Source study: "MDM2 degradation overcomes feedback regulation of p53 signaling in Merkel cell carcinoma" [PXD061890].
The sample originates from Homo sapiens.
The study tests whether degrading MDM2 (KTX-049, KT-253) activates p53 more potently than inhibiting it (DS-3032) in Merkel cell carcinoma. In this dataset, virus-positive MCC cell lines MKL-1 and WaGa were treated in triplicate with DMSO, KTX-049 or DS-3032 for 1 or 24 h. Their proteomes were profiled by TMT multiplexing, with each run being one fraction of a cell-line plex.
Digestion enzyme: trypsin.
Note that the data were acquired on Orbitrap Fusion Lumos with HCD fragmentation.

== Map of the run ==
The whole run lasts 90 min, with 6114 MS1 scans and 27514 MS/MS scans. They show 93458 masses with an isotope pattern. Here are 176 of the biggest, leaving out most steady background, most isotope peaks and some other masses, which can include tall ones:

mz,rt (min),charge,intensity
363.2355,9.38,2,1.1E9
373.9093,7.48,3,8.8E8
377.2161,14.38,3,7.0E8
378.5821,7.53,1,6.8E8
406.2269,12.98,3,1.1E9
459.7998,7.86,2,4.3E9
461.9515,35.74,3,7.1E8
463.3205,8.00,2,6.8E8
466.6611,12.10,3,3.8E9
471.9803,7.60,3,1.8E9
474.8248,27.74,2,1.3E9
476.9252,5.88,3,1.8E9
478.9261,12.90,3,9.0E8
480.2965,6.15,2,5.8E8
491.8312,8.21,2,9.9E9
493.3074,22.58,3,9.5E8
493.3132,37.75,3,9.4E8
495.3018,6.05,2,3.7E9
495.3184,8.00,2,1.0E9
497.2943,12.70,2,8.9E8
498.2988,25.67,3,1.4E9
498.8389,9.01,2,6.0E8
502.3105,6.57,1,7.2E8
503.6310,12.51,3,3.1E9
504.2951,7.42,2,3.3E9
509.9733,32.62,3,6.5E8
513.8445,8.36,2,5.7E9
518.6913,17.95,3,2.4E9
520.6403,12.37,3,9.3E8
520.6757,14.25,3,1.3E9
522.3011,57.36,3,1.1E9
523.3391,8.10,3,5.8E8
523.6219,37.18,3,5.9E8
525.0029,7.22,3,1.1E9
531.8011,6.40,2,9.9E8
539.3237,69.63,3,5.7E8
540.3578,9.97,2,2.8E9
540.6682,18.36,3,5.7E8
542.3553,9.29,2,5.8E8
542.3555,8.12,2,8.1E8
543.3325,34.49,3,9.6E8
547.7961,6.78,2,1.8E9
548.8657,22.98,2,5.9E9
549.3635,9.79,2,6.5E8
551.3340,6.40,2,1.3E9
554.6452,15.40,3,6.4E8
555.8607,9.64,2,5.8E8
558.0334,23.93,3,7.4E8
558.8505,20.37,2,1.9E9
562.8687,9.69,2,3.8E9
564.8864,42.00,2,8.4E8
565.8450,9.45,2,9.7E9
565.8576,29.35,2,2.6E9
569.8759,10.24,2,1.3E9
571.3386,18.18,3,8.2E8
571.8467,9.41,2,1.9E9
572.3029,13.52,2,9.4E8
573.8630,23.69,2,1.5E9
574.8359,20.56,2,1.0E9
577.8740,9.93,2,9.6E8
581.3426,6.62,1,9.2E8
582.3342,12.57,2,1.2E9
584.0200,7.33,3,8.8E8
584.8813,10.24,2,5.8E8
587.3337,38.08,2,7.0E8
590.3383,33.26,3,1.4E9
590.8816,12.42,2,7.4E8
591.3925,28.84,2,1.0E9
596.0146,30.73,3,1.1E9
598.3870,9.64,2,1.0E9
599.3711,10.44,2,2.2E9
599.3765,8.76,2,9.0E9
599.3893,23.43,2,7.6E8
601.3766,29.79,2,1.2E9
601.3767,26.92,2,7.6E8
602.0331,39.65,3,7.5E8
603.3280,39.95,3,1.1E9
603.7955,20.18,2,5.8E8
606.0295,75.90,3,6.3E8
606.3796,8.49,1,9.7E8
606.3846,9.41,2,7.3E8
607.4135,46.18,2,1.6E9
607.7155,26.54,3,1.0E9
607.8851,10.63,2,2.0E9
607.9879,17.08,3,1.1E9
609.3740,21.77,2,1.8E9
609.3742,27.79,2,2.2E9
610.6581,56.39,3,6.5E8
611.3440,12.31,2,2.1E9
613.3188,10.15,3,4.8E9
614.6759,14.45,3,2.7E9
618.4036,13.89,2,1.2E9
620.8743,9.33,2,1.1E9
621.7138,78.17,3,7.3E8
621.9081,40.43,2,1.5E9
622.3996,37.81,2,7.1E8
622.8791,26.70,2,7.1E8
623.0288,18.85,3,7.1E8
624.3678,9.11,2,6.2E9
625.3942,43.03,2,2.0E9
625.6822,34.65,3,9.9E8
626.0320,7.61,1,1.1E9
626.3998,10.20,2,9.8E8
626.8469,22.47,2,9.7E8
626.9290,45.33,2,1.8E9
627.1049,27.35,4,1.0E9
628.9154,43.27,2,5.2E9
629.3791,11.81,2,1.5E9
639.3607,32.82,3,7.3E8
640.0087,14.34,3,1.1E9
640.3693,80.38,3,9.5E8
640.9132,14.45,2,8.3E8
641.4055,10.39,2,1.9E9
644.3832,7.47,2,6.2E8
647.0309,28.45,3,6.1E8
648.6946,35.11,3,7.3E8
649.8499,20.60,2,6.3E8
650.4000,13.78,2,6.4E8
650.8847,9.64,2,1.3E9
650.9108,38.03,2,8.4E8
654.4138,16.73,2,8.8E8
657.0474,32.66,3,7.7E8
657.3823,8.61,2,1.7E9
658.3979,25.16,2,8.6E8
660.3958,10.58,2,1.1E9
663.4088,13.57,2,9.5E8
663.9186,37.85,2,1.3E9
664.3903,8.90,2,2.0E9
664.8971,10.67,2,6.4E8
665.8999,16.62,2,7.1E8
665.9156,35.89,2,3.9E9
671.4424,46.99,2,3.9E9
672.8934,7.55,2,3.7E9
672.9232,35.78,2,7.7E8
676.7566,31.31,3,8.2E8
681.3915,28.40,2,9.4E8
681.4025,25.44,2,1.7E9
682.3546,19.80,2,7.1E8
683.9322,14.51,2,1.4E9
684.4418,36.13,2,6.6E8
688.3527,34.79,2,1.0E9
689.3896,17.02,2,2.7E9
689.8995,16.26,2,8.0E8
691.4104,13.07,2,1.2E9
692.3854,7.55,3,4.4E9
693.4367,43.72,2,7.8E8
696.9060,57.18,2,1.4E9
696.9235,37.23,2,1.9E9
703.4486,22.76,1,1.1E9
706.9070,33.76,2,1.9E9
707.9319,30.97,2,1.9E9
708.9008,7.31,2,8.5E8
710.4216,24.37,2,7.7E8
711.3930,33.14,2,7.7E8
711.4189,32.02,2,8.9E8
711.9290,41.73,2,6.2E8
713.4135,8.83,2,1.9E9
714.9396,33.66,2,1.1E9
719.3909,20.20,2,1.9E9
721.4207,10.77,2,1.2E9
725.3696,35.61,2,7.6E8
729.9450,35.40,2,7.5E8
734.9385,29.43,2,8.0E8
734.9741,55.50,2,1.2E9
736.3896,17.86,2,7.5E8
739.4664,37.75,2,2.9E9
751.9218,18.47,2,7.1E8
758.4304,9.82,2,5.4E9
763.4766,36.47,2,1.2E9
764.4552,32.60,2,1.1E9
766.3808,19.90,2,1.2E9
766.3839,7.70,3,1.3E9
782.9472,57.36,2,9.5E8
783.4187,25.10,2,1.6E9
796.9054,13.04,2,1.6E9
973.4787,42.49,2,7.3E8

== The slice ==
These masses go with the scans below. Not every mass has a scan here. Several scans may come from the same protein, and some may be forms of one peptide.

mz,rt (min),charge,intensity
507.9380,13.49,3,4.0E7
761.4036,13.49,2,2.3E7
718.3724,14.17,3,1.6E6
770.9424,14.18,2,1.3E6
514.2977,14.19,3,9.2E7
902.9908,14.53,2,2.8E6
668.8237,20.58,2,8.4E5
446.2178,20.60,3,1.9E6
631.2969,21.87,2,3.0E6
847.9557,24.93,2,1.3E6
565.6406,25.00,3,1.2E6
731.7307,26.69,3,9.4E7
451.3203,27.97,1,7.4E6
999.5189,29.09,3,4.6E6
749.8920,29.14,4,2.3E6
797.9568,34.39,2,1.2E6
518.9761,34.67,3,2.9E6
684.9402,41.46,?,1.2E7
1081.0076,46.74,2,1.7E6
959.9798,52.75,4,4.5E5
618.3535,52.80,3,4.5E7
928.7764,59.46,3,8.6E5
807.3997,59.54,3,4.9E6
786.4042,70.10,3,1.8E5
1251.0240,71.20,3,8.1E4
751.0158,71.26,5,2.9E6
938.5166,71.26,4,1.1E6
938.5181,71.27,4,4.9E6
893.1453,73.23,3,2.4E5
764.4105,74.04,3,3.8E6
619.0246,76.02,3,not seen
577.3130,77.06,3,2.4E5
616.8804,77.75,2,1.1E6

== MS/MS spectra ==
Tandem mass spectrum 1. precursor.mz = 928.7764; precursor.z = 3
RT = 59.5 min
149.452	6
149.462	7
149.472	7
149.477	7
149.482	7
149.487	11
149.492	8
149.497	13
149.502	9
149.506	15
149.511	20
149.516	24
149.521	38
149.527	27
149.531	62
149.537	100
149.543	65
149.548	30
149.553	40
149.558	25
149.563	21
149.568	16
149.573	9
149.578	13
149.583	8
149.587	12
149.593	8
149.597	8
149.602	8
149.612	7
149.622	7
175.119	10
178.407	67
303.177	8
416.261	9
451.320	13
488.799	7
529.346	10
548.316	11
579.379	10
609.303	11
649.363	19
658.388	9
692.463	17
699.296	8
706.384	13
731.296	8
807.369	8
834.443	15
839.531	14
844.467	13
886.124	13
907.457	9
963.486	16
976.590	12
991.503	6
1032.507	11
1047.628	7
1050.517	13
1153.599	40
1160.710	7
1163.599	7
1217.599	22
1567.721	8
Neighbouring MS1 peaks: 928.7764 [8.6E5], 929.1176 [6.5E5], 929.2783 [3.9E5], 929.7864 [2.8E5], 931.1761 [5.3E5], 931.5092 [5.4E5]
Best hit: (+304.21)-GWTGQESLSDSDPEM(+15.99)WELLQR, confident, 99%
Ion assignments:
y1	175.119
y2	303.177
y3	416.261
y4	529.346
b2	548.316
y9++	609.303
b3	649.363
y5	658.388
b4	706.384
b5	834.443
y6	844.467
b6	963.486
y7	991.503
b7-H2O	1032.507
b7	1050.517
y9-CH4SO	1153.599
b8	1163.599
y9	1217.599
b12	1567.721

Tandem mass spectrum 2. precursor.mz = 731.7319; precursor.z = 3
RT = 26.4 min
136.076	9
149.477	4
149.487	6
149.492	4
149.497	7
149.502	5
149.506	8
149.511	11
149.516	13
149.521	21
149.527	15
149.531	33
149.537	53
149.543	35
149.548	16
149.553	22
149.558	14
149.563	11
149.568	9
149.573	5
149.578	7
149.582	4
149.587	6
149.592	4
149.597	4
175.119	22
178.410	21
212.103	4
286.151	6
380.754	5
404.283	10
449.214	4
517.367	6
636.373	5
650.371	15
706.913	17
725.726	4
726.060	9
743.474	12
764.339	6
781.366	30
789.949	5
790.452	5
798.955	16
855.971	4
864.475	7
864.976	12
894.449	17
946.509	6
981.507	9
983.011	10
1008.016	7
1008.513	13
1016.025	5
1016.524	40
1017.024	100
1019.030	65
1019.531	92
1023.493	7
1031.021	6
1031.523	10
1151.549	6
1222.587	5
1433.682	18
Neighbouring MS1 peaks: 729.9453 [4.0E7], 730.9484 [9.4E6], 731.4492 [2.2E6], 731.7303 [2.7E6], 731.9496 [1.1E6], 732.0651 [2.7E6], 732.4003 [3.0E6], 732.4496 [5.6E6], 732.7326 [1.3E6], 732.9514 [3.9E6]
Best hit: (+304.21)-VLSRPNAQELPSMYQR, confident, 99%
Ion assignments:
immonium Y	136.076
y1	175.119
y2-NH3	286.151
b4++	380.754
b1	404.283
y3-NH3	449.214
b2	517.367
b9++	650.371
b10++	706.913
prec-H2O+++	725.726
prec-NH3+++	726.060
b4-NH3	743.474
y6-NH3	764.339
y6	781.366
b12-H2O++	789.949
b12-H2O++ isotope	790.452
b12++	798.955
b13++	864.475
b13++ isotope	864.976
y7	894.449
y8	1023.493
y9	1151.549
y10	1222.587
y12	1433.682

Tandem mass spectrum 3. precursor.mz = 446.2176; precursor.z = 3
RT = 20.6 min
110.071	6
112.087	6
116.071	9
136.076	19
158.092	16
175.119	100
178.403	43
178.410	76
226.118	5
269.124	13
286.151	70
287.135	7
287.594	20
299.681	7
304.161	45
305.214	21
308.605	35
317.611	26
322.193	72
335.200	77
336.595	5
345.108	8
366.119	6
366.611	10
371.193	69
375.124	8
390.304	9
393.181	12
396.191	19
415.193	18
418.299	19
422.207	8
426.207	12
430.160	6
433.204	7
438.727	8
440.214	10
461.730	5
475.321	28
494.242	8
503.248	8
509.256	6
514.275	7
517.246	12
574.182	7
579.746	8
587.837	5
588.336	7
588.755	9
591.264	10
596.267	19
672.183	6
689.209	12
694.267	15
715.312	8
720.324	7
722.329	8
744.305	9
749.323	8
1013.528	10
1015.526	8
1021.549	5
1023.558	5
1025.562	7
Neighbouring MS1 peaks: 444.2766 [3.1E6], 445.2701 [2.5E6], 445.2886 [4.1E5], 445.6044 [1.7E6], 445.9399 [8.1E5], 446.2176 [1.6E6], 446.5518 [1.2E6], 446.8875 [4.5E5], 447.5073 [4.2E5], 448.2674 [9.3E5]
Best hit: (+304.21)-LGLDYEER plus a calcium ion in place of two protons (+37.947 Da), site not determined, probable, 90%
Ion assignments:
immonium R-NH3	112.087
immonium Y	136.076
y1-NH3	158.092
y1	175.119
y2-H2O	286.151
y2-NH3	287.135
y2	304.161
cleaved tag	305.214
y5-H2O++	366.119
y5-NH3++	366.611
y5++	375.124
a1	390.304
y3-H2O	415.193
b1	418.299
y3	433.204
prec-H2O+++	440.214
b2	475.321
y4	596.267

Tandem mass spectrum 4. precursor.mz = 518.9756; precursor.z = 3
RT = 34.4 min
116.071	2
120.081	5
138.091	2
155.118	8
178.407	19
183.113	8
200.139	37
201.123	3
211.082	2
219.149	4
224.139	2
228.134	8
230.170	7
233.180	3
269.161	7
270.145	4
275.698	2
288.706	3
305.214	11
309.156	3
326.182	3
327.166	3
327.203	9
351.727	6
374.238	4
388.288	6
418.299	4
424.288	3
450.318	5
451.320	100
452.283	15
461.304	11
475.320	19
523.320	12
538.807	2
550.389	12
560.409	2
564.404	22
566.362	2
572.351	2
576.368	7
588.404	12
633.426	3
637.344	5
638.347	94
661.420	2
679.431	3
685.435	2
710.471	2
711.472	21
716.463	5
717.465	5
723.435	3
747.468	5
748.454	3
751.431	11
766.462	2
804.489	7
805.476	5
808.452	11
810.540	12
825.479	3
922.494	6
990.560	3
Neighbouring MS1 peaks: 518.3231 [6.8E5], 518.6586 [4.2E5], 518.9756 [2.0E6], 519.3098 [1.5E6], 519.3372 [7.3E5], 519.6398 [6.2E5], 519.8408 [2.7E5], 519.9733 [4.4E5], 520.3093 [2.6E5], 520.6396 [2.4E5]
Best hit: (+304.21)-FADIGNT(-18.01)VK(+304.21), probable, 90%
Ion assignments:
immonium F	120.081
int. T(-18.01)V-CO	155.118
int. T(-18.01)V	183.113
y2++	275.698
cleaved tag	305.214
y4++	374.238
a1	424.288
y1	451.320
b1	452.283
b2	523.320
y2	550.389
y3	633.426
b3	638.347
a4	723.435
y4	747.468
b4	751.431
y5	804.489
b5	808.452
b6	922.494

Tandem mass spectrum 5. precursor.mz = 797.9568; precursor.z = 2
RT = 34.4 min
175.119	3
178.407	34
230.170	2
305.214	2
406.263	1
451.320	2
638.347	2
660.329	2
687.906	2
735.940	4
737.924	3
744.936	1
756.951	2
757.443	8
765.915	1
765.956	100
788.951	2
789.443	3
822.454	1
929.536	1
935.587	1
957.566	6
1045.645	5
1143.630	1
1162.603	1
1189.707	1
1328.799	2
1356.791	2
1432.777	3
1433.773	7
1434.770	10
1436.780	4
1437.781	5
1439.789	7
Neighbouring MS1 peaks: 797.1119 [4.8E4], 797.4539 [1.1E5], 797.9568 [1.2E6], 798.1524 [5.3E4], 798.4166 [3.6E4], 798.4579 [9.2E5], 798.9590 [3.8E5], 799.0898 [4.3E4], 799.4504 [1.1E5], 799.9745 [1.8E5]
Best hit: (+304.21)-FADIGNTVK(+304.21) with a sodium ion in place of a proton (+21.982 Da); the site is not settled, possible, 40%; else (+304.21)-WM(+15.99)ALESILRR, unlikely, 10%
Ion assignments (top candidate):
cleaved tag	305.214
y1	451.320
b3	660.329
prec-H2O++	788.951
prec-NH3++	789.443
y6	935.587
y8	1143.630

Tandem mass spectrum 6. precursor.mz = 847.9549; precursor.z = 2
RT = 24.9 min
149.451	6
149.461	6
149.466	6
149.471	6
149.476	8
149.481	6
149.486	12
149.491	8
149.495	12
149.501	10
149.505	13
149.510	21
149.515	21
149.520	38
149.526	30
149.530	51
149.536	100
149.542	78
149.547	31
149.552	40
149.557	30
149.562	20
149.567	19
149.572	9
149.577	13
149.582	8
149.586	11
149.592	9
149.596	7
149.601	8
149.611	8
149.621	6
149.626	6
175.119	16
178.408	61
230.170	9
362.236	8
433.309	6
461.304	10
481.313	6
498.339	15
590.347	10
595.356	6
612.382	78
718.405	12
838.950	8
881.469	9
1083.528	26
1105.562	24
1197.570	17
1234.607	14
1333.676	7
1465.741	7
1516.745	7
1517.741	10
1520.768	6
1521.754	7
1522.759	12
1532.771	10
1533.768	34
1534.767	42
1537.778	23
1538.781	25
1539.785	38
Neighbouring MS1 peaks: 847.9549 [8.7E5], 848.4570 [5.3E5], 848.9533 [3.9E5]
Best hit: (+304.21)-GVEGAYSDNPIIR, confident, 99%
Ion assignments:
y1	175.119
b1	362.236
a2	433.309
b2	461.304
y4-NH3	481.313
y4	498.339
b3	590.347
y5-NH3	595.356
y5	612.382
b5	718.405
prec-H2O++	838.950
b6	881.469
b8	1083.528
y10	1105.562
b9	1197.570
y11	1234.607
y12	1333.676

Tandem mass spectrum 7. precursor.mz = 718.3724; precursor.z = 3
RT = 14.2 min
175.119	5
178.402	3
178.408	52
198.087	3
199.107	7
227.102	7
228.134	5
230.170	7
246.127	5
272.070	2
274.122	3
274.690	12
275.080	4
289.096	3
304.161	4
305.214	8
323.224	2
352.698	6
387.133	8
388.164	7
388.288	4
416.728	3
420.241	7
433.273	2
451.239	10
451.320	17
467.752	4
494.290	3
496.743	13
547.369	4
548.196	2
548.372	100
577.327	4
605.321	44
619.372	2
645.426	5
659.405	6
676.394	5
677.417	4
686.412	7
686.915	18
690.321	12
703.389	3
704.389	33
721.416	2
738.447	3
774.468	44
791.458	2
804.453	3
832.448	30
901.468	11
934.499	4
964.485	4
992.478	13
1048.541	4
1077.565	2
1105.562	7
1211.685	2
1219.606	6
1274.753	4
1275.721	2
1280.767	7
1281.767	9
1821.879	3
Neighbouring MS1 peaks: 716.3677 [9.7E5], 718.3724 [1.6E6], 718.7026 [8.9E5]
Best hit: (+304.21)-DGQVQC(+57.02)LNC(+57.02)PEPK(+304.21), confident, 99%
Ion assignments:
int. PE-CO	199.107
int. PE	227.102
int. QV	228.134
int. C(+57.02)L-CO	246.127
int. C(+57.02)L	274.122
y2++	274.690
int. NC(+57.02)	275.080
int. QC(+57.02)	289.096
cleaved tag	305.214
int. C(+57.02)PE	387.133
int. VQC(+57.02)	388.164
b1	420.241
y1	451.320
y5++	467.752
int. C(+57.02)LNC(+57.02)	548.196
y2	548.372
a3	577.327
b3	605.321
y3-H2O	659.405
a4	676.394
y3	677.417
b4	704.389
y4	774.468
a5	804.453
b5	832.448
y5	934.499
a6	964.485
b6	992.478
y6	1048.541
a7	1077.565
b7	1105.562
b8	1219.606

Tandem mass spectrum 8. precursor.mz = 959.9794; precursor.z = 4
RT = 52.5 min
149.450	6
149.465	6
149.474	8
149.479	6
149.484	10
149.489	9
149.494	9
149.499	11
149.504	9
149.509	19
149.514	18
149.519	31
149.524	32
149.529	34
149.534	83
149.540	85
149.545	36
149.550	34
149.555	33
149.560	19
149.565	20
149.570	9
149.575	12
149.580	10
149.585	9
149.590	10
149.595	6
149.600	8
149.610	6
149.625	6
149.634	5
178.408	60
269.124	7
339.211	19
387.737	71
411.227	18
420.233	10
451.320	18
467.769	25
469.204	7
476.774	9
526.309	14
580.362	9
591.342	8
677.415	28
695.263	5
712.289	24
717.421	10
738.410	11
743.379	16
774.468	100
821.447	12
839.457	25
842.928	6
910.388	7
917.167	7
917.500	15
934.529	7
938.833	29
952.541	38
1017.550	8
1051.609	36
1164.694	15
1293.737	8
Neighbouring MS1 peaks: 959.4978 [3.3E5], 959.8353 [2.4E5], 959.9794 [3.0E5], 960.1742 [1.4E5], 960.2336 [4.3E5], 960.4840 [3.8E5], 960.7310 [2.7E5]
Best hit: (+304.21)-ASQFTIVLEDEGSQGTDAPTPGNAENEPPEK(+304.21), probable, 90%
Ion assignments:
int. PGN	269.124
y3++	339.211
y4++	387.737
y1	451.320
int. PGNAE	469.204
y2	580.362
b3	591.342
y3	677.415
b4	738.410
y11++	743.379
y4	774.468
b5-H2O	821.447
b5	839.457
b6-H2O	934.529
b6	952.541
y6	1017.550
b7	1051.609
b8	1164.694
b9	1293.737

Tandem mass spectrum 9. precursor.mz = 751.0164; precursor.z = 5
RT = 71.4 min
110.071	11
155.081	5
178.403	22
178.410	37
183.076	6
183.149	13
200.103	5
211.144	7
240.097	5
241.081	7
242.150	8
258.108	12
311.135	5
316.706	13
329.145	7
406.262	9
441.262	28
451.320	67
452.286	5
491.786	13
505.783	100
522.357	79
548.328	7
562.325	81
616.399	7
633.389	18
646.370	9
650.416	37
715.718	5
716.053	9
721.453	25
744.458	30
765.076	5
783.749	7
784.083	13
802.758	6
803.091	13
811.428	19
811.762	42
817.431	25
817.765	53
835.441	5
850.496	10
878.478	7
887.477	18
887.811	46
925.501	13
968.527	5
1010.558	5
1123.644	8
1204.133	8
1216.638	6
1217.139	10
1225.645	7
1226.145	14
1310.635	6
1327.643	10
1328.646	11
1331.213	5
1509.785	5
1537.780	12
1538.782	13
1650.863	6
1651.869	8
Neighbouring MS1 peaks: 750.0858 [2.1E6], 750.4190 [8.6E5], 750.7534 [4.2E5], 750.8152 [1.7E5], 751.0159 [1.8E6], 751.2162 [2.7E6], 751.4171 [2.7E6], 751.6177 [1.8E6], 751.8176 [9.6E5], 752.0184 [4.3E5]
Best hit: (+304.21)-TPLQHELPAWSERPPTFGTPLLQEAQAK(+304.21), confident, 99%
Ion assignments:
immonium H	110.071
int. PL-CO	183.149
int. AQ	200.103
int. PL	211.144
int. QE-H2O	240.097
int. LQ	242.150
int. QE	258.108
int. QEA-H2O	311.135
int. QEA	329.145
b1	406.262
b5++	441.262
y1	451.320
int. PLLQ	452.286
b6++	505.783
y2	522.357
b7++	562.325
b3	616.399
y3-NH3	633.389
b9++	646.370
y3	650.416
b16+++	715.718
b16+++ isotope	716.053
y4	721.453
b4	744.458
b18+++	783.749
b18+++ isotope	784.083
b19+++	817.431
b19+++ isotope	817.765
y5	850.496
b21+++	887.477
b21+++ isotope	887.811
b13++	925.501
b6	1010.558
b7	1123.644
b19-H2O++	1216.638
b19-NH3++	1217.139
b19++	1225.645
b19++ isotope	1226.145
b27++	1650.863

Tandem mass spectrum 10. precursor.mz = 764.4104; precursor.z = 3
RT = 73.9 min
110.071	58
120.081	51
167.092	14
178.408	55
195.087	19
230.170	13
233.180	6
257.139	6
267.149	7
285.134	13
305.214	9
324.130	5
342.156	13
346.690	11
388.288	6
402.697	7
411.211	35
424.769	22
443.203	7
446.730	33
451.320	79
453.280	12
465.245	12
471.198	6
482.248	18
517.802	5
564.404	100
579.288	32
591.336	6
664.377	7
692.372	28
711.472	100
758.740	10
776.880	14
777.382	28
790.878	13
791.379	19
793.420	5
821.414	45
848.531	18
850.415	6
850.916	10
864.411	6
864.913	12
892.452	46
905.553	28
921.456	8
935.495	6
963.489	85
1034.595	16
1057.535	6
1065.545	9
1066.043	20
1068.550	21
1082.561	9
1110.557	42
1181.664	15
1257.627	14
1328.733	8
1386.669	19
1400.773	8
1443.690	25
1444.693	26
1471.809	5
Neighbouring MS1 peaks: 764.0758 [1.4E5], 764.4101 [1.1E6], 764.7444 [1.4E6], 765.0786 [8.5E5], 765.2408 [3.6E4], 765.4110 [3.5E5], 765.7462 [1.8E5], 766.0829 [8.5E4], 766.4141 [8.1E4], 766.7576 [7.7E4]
Best hit: (+304.21)-C(+57.02)NLEAAFFEGHFLK(+304.21), confident, 99%
Ion assignments:
immonium H	110.071
immonium F	120.081
int. GH-CO	167.092
int. GH	195.087
int. HF-CO	257.139
int. HF	285.134
cleaved tag	305.214
int. EGH	324.130
int. GHF	342.156
y4++	424.769
y1	451.320
y5++	453.280
b1	465.245
int. FEGH	471.198
y6++	517.802
y2	564.404
b2	579.288
y7++	591.336
a3	664.377
b3	692.372
y3	711.472
prec-NH3+++	758.740
b11++	790.878
b11++ isotope	791.379
a4	793.420
b4	821.414
y4	848.531
b12++	864.411
b5	892.452
y5	905.553
a6	935.495
b6	963.489
y6	1034.595
a7	1082.561
b7	1110.557
y7	1181.664
b8	1257.627
y8	1328.733
b9	1386.669
b10	1443.690
b10 isotope	1444.693

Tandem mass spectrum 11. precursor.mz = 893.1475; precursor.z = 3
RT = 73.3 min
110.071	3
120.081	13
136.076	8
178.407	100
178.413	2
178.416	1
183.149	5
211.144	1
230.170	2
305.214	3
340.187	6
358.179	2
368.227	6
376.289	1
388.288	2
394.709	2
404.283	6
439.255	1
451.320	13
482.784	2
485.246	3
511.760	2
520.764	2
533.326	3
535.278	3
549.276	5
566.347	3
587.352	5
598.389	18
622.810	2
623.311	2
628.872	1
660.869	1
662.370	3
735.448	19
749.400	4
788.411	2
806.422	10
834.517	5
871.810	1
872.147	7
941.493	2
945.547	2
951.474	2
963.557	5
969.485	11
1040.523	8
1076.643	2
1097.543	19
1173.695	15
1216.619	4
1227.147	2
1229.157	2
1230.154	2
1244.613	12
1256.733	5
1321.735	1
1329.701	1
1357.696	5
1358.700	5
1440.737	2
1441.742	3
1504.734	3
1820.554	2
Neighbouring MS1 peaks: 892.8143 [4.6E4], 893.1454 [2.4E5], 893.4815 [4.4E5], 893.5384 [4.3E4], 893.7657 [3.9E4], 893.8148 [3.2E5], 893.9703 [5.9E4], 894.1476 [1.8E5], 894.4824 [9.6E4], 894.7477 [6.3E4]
Best hit: (+304.21)-VEESGYAGFIM(+15.99)PIEVHFK(+304.21), confident, 99%
Ion assignments:
immonium H	110.071
immonium F	120.081
immonium Y	136.076
int. PI-CO	183.149
int. PI	211.144
cleaved tag	305.214
int. PIE	340.187
int. IM(+15.99)P	358.179
y3++	368.227
a1	376.289
b1	404.283
int. PIEV	439.255
y1	451.320
b2	533.326
y7++	587.352
y2	598.389
y8-CH4SO++	628.872
y8++	660.869
b3	662.370
y3	735.448
b4	749.400
b5-H2O	788.411
b5	806.422
y4	834.517
prec-CH4SO+++	871.810
a6	941.493
y5-H2O	945.547
b6-H2O	951.474
y5	963.557
b6	969.485
b7	1040.523
y6	1076.643
b8	1097.543
y7	1173.695
a9	1216.619
b9	1244.613
y8-CH4SO	1256.733
a10	1329.701
b10	1357.696
b10 isotope	1358.700
b11-CH4SO	1440.737
b11-CH4SO isotope	1441.742
b11	1504.734

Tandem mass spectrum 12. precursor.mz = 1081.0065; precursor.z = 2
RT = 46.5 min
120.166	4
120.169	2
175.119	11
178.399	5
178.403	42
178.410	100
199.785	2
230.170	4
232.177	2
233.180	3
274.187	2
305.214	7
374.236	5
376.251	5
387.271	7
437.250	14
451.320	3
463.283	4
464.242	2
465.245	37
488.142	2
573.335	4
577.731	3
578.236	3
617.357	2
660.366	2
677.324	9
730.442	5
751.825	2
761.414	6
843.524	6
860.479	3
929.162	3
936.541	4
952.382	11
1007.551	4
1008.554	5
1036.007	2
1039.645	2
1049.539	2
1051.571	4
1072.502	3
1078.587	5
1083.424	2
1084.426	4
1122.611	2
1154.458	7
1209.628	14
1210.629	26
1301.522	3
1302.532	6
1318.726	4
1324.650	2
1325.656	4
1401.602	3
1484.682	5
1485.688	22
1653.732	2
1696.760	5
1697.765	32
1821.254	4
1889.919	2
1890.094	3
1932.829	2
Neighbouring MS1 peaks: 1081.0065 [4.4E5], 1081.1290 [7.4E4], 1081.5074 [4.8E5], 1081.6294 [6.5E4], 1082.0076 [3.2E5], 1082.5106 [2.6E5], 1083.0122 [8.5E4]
Best hit: (+304.21)-C(+57.02)PDC(+57.02)DMAFVTSGELVR, confident, 99%
Ion assignments:
y1	175.119
y2	274.187
cleaved tag	305.214
y3	387.271
a1	437.250
b1	465.245
int. PDC(+57.02)D	488.142
y5	573.335
y6	660.366
b3	677.324
y7	761.414
y8	860.479
b5	952.382
y9	1007.551
y9 isotope	1008.554
y10	1078.587
b6	1083.424
b7	1154.458
y11	1209.628
b8	1301.522
y12	1324.650
y13	1484.682
y15	1696.760

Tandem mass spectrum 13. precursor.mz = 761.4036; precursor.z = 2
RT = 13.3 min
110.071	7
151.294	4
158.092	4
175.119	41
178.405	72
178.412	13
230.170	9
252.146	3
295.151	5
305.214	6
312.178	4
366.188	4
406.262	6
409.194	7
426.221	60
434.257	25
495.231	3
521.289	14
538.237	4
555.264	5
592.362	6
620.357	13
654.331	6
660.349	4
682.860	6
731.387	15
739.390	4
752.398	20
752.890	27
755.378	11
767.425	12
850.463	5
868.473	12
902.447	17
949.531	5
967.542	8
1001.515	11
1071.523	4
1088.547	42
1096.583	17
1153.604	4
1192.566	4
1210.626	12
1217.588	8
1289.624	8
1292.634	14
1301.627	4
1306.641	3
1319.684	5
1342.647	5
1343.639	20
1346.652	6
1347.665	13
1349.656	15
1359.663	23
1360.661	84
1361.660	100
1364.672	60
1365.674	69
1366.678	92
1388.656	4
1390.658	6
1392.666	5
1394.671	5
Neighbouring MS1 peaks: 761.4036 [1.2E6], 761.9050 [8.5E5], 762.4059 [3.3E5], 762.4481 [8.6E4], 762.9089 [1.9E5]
Best hit: (+304.21)-ESVFTVEGGHR, confident, 99%
Ion assignments:
immonium H	110.071
y1-NH3	158.092
y1	175.119
y2-NH3	295.151
cleaved tag	305.214
y2	312.178
a1	406.262
y4-NH3	409.194
y4	426.221
b1	434.257
b2	521.289
y5-NH3	538.237
y5	555.264
a3	592.362
b3	620.357
y6	654.331
prec-H2O++	752.398
prec-NH3++	752.890
y7	755.378
b4	767.425
b5-H2O	850.463
b5	868.473
y8	902.447
b6-H2O	949.531
b6	967.542
y9	1001.515
y10-NH3	1071.523
y10	1088.547
b7	1096.583
b8	1153.604
b9	1210.626

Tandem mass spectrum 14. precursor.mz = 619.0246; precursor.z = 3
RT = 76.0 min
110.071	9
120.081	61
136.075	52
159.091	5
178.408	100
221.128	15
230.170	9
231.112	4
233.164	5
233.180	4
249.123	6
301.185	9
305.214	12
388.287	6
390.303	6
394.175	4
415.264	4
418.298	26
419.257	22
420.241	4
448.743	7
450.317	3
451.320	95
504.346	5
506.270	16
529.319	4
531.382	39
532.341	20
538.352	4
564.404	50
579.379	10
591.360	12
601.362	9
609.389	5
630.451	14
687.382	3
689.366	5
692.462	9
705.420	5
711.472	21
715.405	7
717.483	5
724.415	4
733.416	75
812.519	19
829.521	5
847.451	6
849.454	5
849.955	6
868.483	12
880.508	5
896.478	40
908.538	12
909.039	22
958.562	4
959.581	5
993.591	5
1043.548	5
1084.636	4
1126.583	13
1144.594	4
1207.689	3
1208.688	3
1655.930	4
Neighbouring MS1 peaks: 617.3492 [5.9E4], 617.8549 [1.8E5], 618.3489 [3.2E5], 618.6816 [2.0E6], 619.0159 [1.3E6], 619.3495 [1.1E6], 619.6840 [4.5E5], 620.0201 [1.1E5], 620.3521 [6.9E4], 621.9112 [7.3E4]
Best hit: (+304.21)-NISNYFTFIK(+304.21), confident, 99%
Ion assignments:
immonium F	120.081
immonium Y	136.075
int. FT-CO	221.128
int. FT-H2O	231.112
int. FT	249.123
cleaved tag	305.214
b1	419.257
y1	451.320
a2	504.346
b2	532.341
y2	564.404
b3-H2O	601.362
a4	705.420
y3	711.472
b4-H2O	715.405
b4	733.416
y4	812.519
a5	868.483
b5	896.478
y5	959.581
b6	1043.548
b7-H2O	1126.583
b7	1144.594

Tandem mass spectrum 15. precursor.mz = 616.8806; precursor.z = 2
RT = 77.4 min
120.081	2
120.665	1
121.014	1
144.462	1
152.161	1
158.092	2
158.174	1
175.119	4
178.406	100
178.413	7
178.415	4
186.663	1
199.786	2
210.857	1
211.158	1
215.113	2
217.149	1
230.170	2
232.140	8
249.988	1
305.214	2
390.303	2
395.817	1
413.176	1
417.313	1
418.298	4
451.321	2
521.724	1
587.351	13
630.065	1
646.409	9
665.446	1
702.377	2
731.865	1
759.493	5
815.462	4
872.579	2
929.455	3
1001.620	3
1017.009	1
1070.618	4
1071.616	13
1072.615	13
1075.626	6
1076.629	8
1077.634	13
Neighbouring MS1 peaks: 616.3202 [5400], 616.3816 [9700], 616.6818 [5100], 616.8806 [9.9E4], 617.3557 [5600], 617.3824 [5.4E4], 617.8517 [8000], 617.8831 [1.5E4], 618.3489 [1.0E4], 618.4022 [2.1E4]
Best hit: (+304.21)-ILDLLEGR, confident, 99%
Ion assignments:
y1-NH3	158.092
y1	175.119
y2-NH3	215.113
y2	232.140
cleaved tag	305.214
a1	390.303
b1	418.298
y5	587.351
b3	646.409
y6	702.377
b4	759.493
y7	815.462
b5	872.579
b6	1001.620

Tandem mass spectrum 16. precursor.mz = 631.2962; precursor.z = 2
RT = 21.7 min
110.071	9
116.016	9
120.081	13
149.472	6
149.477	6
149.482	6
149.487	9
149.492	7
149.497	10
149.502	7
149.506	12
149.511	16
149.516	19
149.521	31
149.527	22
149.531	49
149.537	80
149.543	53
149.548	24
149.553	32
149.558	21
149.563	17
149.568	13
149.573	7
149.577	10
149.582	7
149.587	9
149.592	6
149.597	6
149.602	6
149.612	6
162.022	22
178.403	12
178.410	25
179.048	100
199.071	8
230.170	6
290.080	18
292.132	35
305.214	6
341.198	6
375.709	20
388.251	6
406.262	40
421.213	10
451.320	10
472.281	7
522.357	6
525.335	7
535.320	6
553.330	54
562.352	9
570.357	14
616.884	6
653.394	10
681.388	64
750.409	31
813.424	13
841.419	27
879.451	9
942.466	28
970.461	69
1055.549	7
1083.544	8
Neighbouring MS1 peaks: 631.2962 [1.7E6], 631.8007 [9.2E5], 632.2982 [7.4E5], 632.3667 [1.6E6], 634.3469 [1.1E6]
Best hit: (+304.21)-TFQC(+57.02)ELC(+57.02), confident, 99%
Ion assignments:
immonium F	120.081
y1	179.048
y2	292.132
cleaved tag	305.214
b1	406.262
a2	525.335
b2-H2O	535.320
b2	553.330
a3	653.394
b3	681.388
a4	813.424
b4	841.419
a5	942.466
b5	970.461
a6	1055.549
b6	1083.544

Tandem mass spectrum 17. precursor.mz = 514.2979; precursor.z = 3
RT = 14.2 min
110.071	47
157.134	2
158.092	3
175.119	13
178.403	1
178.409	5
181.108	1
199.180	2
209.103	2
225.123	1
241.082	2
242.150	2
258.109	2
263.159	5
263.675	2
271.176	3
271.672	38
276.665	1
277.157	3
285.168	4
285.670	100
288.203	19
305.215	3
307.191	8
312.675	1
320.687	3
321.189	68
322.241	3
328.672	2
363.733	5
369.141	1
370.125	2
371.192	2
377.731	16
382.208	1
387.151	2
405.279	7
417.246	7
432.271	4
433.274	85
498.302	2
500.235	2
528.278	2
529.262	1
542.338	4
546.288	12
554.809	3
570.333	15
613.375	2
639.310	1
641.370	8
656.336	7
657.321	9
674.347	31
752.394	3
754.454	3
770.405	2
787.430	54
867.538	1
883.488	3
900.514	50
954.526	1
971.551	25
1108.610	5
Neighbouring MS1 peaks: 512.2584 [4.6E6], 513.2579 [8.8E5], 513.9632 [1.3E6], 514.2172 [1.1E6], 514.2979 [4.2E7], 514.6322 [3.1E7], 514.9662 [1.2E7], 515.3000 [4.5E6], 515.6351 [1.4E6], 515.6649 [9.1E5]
Best hit: (+304.21)-QHALLQEELR, confident, 99%
Ion assignments:
immonium H	110.071
y1-NH3	158.092
y1	175.119
int. HA-CO	181.108
int. HA	209.103
int. LQ	242.150
int. QE	258.109
y2-NH3	271.176
b2-H2O++	276.665
b2-NH3++	277.157
b2++	285.670
y2	288.203
cleaved tag	305.215
b3-NH3++	312.675
b3++	321.189
y5-H2O++	328.672
int. QEE-H2O	369.141
int. LQE	371.192
b4++	377.731
int. QEE	387.151
a1	405.279
y3	417.246
b1	433.274
b6++	498.302
int. LQEE	500.235
y4-H2O	528.278
y4-NH3	529.262
a2	542.338
y4	546.288
y9++	554.809
b2	570.333
a3	613.375
b3	641.370
y5-H2O	656.336
y5-NH3	657.321
y5	674.347
b4	754.454
y6-NH3	770.405
y6	787.430
b5	867.538
y7-NH3	883.488
y7	900.514
y8-NH3	954.526
y8	971.551
y9	1108.610

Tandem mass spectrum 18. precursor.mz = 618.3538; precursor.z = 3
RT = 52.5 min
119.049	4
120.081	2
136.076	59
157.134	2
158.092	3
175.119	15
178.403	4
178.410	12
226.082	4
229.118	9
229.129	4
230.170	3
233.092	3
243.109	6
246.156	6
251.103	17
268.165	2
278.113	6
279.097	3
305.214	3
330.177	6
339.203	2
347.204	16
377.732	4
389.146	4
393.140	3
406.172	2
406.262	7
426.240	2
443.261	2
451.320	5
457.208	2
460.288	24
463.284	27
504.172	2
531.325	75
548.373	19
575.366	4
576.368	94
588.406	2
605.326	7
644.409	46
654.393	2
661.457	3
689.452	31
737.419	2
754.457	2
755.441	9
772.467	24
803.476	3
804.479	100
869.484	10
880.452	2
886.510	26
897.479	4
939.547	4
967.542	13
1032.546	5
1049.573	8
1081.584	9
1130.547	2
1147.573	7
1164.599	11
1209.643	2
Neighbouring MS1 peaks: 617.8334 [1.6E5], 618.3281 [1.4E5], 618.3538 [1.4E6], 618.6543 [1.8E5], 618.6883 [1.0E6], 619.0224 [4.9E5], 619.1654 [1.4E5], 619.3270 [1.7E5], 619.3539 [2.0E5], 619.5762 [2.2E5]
Best hit: (+304.21)-TGLIDYNQLALTAR, confident, 99%
Ion assignments:
immonium Y	136.076
y1-NH3	158.092
y1	175.119
int. ID	229.118
y2-NH3	229.129
int. NQ	243.109
y2	246.156
int. DY-CO	251.103
int. YN	278.113
int. DY	279.097
cleaved tag	305.214
y3-NH3	330.177
y3	347.204
y7-H2O++	377.732
int. DYN	393.140
int. YNQ	406.172
b1	406.262
y4-NH3	443.261
y4	460.288
b2	463.284
y5	531.325
a3	548.373
b3	576.368
y6	644.409
a4	661.457
b4	689.452
y7-H2O	754.457
y7-NH3	755.441
y7	772.467
b5	804.479
y8-NH3	869.484
y8	886.510
a6	939.547
b6	967.542
y9-NH3	1032.546
y9	1049.573
b7	1081.584
y10-NH3	1147.573
y10	1164.599
b8	1209.643

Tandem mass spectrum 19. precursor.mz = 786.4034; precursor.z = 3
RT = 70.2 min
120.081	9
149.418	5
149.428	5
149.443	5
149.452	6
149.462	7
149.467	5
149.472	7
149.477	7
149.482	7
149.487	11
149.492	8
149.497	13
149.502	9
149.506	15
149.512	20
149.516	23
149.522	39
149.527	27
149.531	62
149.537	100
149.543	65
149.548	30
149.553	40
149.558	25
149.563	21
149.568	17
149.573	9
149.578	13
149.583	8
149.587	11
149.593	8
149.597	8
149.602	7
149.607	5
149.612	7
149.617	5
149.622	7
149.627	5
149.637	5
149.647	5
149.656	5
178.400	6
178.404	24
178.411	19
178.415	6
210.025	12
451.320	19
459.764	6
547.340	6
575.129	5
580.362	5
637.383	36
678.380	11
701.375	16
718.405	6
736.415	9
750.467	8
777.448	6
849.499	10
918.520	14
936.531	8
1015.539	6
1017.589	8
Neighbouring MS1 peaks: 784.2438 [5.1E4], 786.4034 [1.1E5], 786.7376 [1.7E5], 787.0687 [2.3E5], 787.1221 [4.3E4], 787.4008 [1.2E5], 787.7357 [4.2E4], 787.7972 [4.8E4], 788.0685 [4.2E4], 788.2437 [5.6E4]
Best hit: (+304.21)-EIMVGSM(+15.99)FQAEIPVGIC(+57.02)R, possible, 60%
Ion assignments:
immonium F	120.081
b2	547.340
b3	678.380
y6	701.375
b4	777.448

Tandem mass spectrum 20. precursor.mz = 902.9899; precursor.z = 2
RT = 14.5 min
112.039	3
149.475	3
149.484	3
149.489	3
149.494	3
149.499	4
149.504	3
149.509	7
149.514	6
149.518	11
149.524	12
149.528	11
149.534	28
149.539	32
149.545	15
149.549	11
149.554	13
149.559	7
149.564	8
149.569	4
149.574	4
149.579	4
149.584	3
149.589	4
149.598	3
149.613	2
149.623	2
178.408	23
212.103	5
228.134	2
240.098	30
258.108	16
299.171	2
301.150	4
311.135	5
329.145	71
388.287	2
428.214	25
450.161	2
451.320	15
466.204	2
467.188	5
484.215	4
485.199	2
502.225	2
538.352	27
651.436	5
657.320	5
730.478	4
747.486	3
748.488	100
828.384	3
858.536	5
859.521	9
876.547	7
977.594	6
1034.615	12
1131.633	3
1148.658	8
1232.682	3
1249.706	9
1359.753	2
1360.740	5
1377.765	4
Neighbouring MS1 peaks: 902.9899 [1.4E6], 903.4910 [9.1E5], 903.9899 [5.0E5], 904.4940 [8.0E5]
Best hit: (+42.01)-SQAVQTNGTQPLSK(+304.21), confident, 99%
Ion assignments:
int. VQ	228.134
b2-H2O	240.098
b2	258.108
int. QAV	299.171
a3	301.150
b3-H2O	311.135
b3	329.145
b4	428.214
y1	451.320
y2	538.352
y3	651.436
b6	657.320
y4-H2O	730.478
y4	748.488
b8	828.384
y5-H2O	858.536
y5-NH3	859.521
y5	876.547
y6	977.594
y7	1034.615
y8-NH3	1131.633
y8	1148.658
y9-NH3	1232.682
y9	1249.706
y10-H2O	1359.753
y10-NH3	1360.740
y10	1377.765

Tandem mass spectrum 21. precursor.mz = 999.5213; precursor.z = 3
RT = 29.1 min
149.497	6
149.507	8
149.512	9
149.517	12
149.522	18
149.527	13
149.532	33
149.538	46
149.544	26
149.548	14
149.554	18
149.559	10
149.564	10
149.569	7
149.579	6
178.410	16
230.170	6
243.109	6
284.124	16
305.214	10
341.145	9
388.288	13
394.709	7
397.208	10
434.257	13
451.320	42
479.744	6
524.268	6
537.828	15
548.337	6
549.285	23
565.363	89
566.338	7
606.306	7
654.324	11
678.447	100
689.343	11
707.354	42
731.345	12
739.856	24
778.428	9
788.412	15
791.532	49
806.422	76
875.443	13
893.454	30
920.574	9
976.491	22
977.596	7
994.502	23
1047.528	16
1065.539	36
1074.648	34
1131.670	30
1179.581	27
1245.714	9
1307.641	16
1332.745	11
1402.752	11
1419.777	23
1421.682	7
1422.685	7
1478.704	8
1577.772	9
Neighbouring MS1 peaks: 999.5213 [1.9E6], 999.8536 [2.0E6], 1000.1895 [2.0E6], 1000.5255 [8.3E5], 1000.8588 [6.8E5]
Best hit: (+304.21)-EDGTVSTANQNGVSSNGPGEILNK(+304.21), confident, 99%
Ion assignments:
int. NQ	243.109
int. PGE	284.124
cleaved tag	305.214
int. GPGE	341.145
int. PGEI	397.208
b1	434.257
y1	451.320
y7++	537.828
y2-NH3	548.337
b2	549.285
y2	565.363
y8++	566.338
b3	606.306
y3	678.447
b4-H2O	689.343
b4	707.354
a5	778.428
b5-H2O	788.412
y4	791.532
b5	806.422
b6-H2O	875.443
b6	893.454
y5	920.574
b7-H2O	976.491
y6	977.596
b7	994.502
b8-H2O	1047.528
b8	1065.539
y7	1074.648
y8	1131.670
b9	1179.581
y9	1245.714
b10	1307.641
y10	1332.745
y11-NH3	1402.752
y11	1419.777
b11	1421.682
b11 isotope	1422.685
b12	1478.704
b13	1577.772

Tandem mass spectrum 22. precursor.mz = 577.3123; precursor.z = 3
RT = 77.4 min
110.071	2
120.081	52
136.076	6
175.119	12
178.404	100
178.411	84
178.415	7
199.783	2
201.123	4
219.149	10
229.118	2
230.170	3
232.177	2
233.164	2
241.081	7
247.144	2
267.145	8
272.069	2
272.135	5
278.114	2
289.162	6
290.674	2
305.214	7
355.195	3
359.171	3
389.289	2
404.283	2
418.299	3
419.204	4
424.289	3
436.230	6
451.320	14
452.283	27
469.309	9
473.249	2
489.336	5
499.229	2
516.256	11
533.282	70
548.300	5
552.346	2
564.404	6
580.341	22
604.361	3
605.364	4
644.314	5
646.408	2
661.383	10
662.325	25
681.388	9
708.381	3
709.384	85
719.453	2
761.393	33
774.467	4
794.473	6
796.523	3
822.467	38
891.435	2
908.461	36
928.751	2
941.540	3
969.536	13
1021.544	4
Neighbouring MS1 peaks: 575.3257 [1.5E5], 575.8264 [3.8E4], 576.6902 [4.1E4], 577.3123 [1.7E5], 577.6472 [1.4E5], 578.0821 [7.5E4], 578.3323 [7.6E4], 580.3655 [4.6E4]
Best hit: (+304.21)-FQELFVEPFNR, confident, 99%
Ion assignments:
immonium F	120.081
y1	175.119
int. VE-CO	201.123
int. FV-CO	219.149
int. VE	229.118
int. FV	247.144
y4++	267.145
y2-NH3	272.135
y2	289.162
cleaved tag	305.214
int. PFN	359.171
y3-NH3	419.204
a1	424.289
y3	436.230
b1	452.283
y4-NH3	516.256
y4	533.282
a2	552.346
b2	580.341
y5-H2O	644.314
y5	662.325
a3	681.388
b3	709.384
y6	761.393
a4	794.473
b4	822.467
y7-NH3	891.435
y7	908.461
a5	941.540
b5	969.536
y8	1021.544

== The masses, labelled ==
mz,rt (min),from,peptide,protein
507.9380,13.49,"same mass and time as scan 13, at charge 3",(+304.21)-ESVFTVEGGHR,PHB2
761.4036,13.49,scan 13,(+304.21)-ESVFTVEGGHR,PHB2
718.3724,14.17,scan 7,(+304.21)-DGQVQC(+57.02)LNC(+57.02)PEPK(+304.21),RNF14
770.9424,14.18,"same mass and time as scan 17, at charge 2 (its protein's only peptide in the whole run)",(+304.21)-QHALLQEELR,ARHGEF2 (rests on one peptide)
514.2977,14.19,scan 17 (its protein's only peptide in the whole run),(+304.21)-QHALLQEELR,ARHGEF2 (rests on one peptide)
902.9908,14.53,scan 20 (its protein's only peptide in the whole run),(+42.01)-SQAVQTNGTQPLSK(+304.21),RNF2 (rests on one peptide)
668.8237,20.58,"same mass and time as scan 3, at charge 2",(+304.21)-LGLDYEER with a calcium ion in place of two protons (+37.947 Da) (unlocalised),PHB2
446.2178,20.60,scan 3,(+304.21)-LGLDYEER + a calcium ion in place of two protons (+37.947 Da) (site open),PHB2
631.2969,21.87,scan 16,(+304.21)-TFQC(+57.02)ELC(+57.02),CTCF
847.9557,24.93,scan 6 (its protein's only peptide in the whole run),(+304.21)-GVEGAYSDNPIIR,GNPTAB (rests on one peptide)
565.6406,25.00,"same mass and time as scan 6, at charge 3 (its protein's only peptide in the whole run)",(+304.21)-GVEGAYSDNPIIR,GNPTAB (rests on one peptide)
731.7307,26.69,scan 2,(+304.21)-VLSRPNAQELPSMYQR,PHB2
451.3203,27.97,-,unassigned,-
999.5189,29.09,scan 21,(+304.21)-EDGTVSTANQNGVSSNGPGEILNK(+304.21),MIER1
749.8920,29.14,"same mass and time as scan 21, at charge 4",(+304.21)-EDGTVSTANQNGVSSNGPGEILNK(+304.21),MIER1
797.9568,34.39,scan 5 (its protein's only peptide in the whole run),(+304.21)-FADIGNTVK(+304.21) + a sodium ion in place of a proton (+21.982 Da) (site open) (only a guess),"UMPS, if the peptide is right (rests on one peptide)"
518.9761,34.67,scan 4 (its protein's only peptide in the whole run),(+304.21)-FADIGNT(-18.01)VK(+304.21),UMPS (rests on one peptide)
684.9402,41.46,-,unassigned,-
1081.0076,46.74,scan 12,(+304.21)-C(+57.02)PDC(+57.02)DMAFVTSGELVR,CTCF
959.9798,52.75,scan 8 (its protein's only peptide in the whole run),(+304.21)-ASQFTIVLEDEGSQGTDAPTPGNAENEPPEK(+304.21),TFPT (rests on one peptide)
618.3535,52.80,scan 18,(+304.21)-TGLIDYNQLALTAR,SHMT2
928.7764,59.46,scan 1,(+304.21)-GWTGQESLSDSDPEM(+15.99)WELLQR,SHMT2
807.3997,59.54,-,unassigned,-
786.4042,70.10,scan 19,(+304.21)-EIMVGSM(+15.99)FQAEIPVGIC(+57.02)R (uncertain),"MIER1, if the peptide is right"
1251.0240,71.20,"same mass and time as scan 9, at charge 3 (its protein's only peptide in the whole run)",(+304.21)-TPLQHELPAWSERPPTFGTPLLQEAQAK(+304.21),NT5DC3 (rests on one peptide)
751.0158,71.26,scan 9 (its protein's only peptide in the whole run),(+304.21)-TPLQHELPAWSERPPTFGTPLLQEAQAK(+304.21),NT5DC3 (rests on one peptide)
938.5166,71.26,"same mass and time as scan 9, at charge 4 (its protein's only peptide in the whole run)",(+304.21)-TPLQHELPAWSERPPTFGTPLLQEAQAK(+304.21),NT5DC3 (rests on one peptide)
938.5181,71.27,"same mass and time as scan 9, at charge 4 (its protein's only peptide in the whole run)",(+304.21)-TPLQHELPAWSERPPTFGTPLLQEAQAK(+304.21),NT5DC3 (rests on one peptide)
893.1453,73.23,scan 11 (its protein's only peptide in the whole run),(+304.21)-VEESGYAGFIM(+15.99)PIEVHFK(+304.21),MLLT1 (rests on one peptide)
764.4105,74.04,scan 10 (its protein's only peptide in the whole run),(+304.21)-C(+57.02)NLEAAFFEGHFLK(+304.21),FHIP2A (rests on one peptide)
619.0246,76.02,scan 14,(+304.21)-NISNYFTFIK(+304.21),NBEAL1
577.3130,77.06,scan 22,(+304.21)-FQELFVEPFNR,NBEAL1
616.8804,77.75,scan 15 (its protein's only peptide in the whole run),(+304.21)-ILDLLEGR,POC1B (rests on one peptide)

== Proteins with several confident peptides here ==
- Scans 1 and 18: 2 peptides of Serine hydroxymethyltransferase, mitochondrial (SHMT2, P34897). These scans cover residues 42-62 and 201-214 of its 504 residues.
- Scans 2, 3 and 13: 3 peptides of Prohibitin-2 (PHB2, Q99623). These scans cover residues 38-48 and 108-131 of its 299 residues.
- Scans 12 and 16: 2 peptides of Transcriptional repressor CTCF (CTCF, P49711). These scans cover residues 265-271 and 324-339 of its 727 residues.
- Scans 14 and 22: 2 peptides of Neurobeachin-like protein 1 (NBEAL1, Q6ZS30). These scans cover residues 1738-1748 and 2367-2376 of its 2694 residues.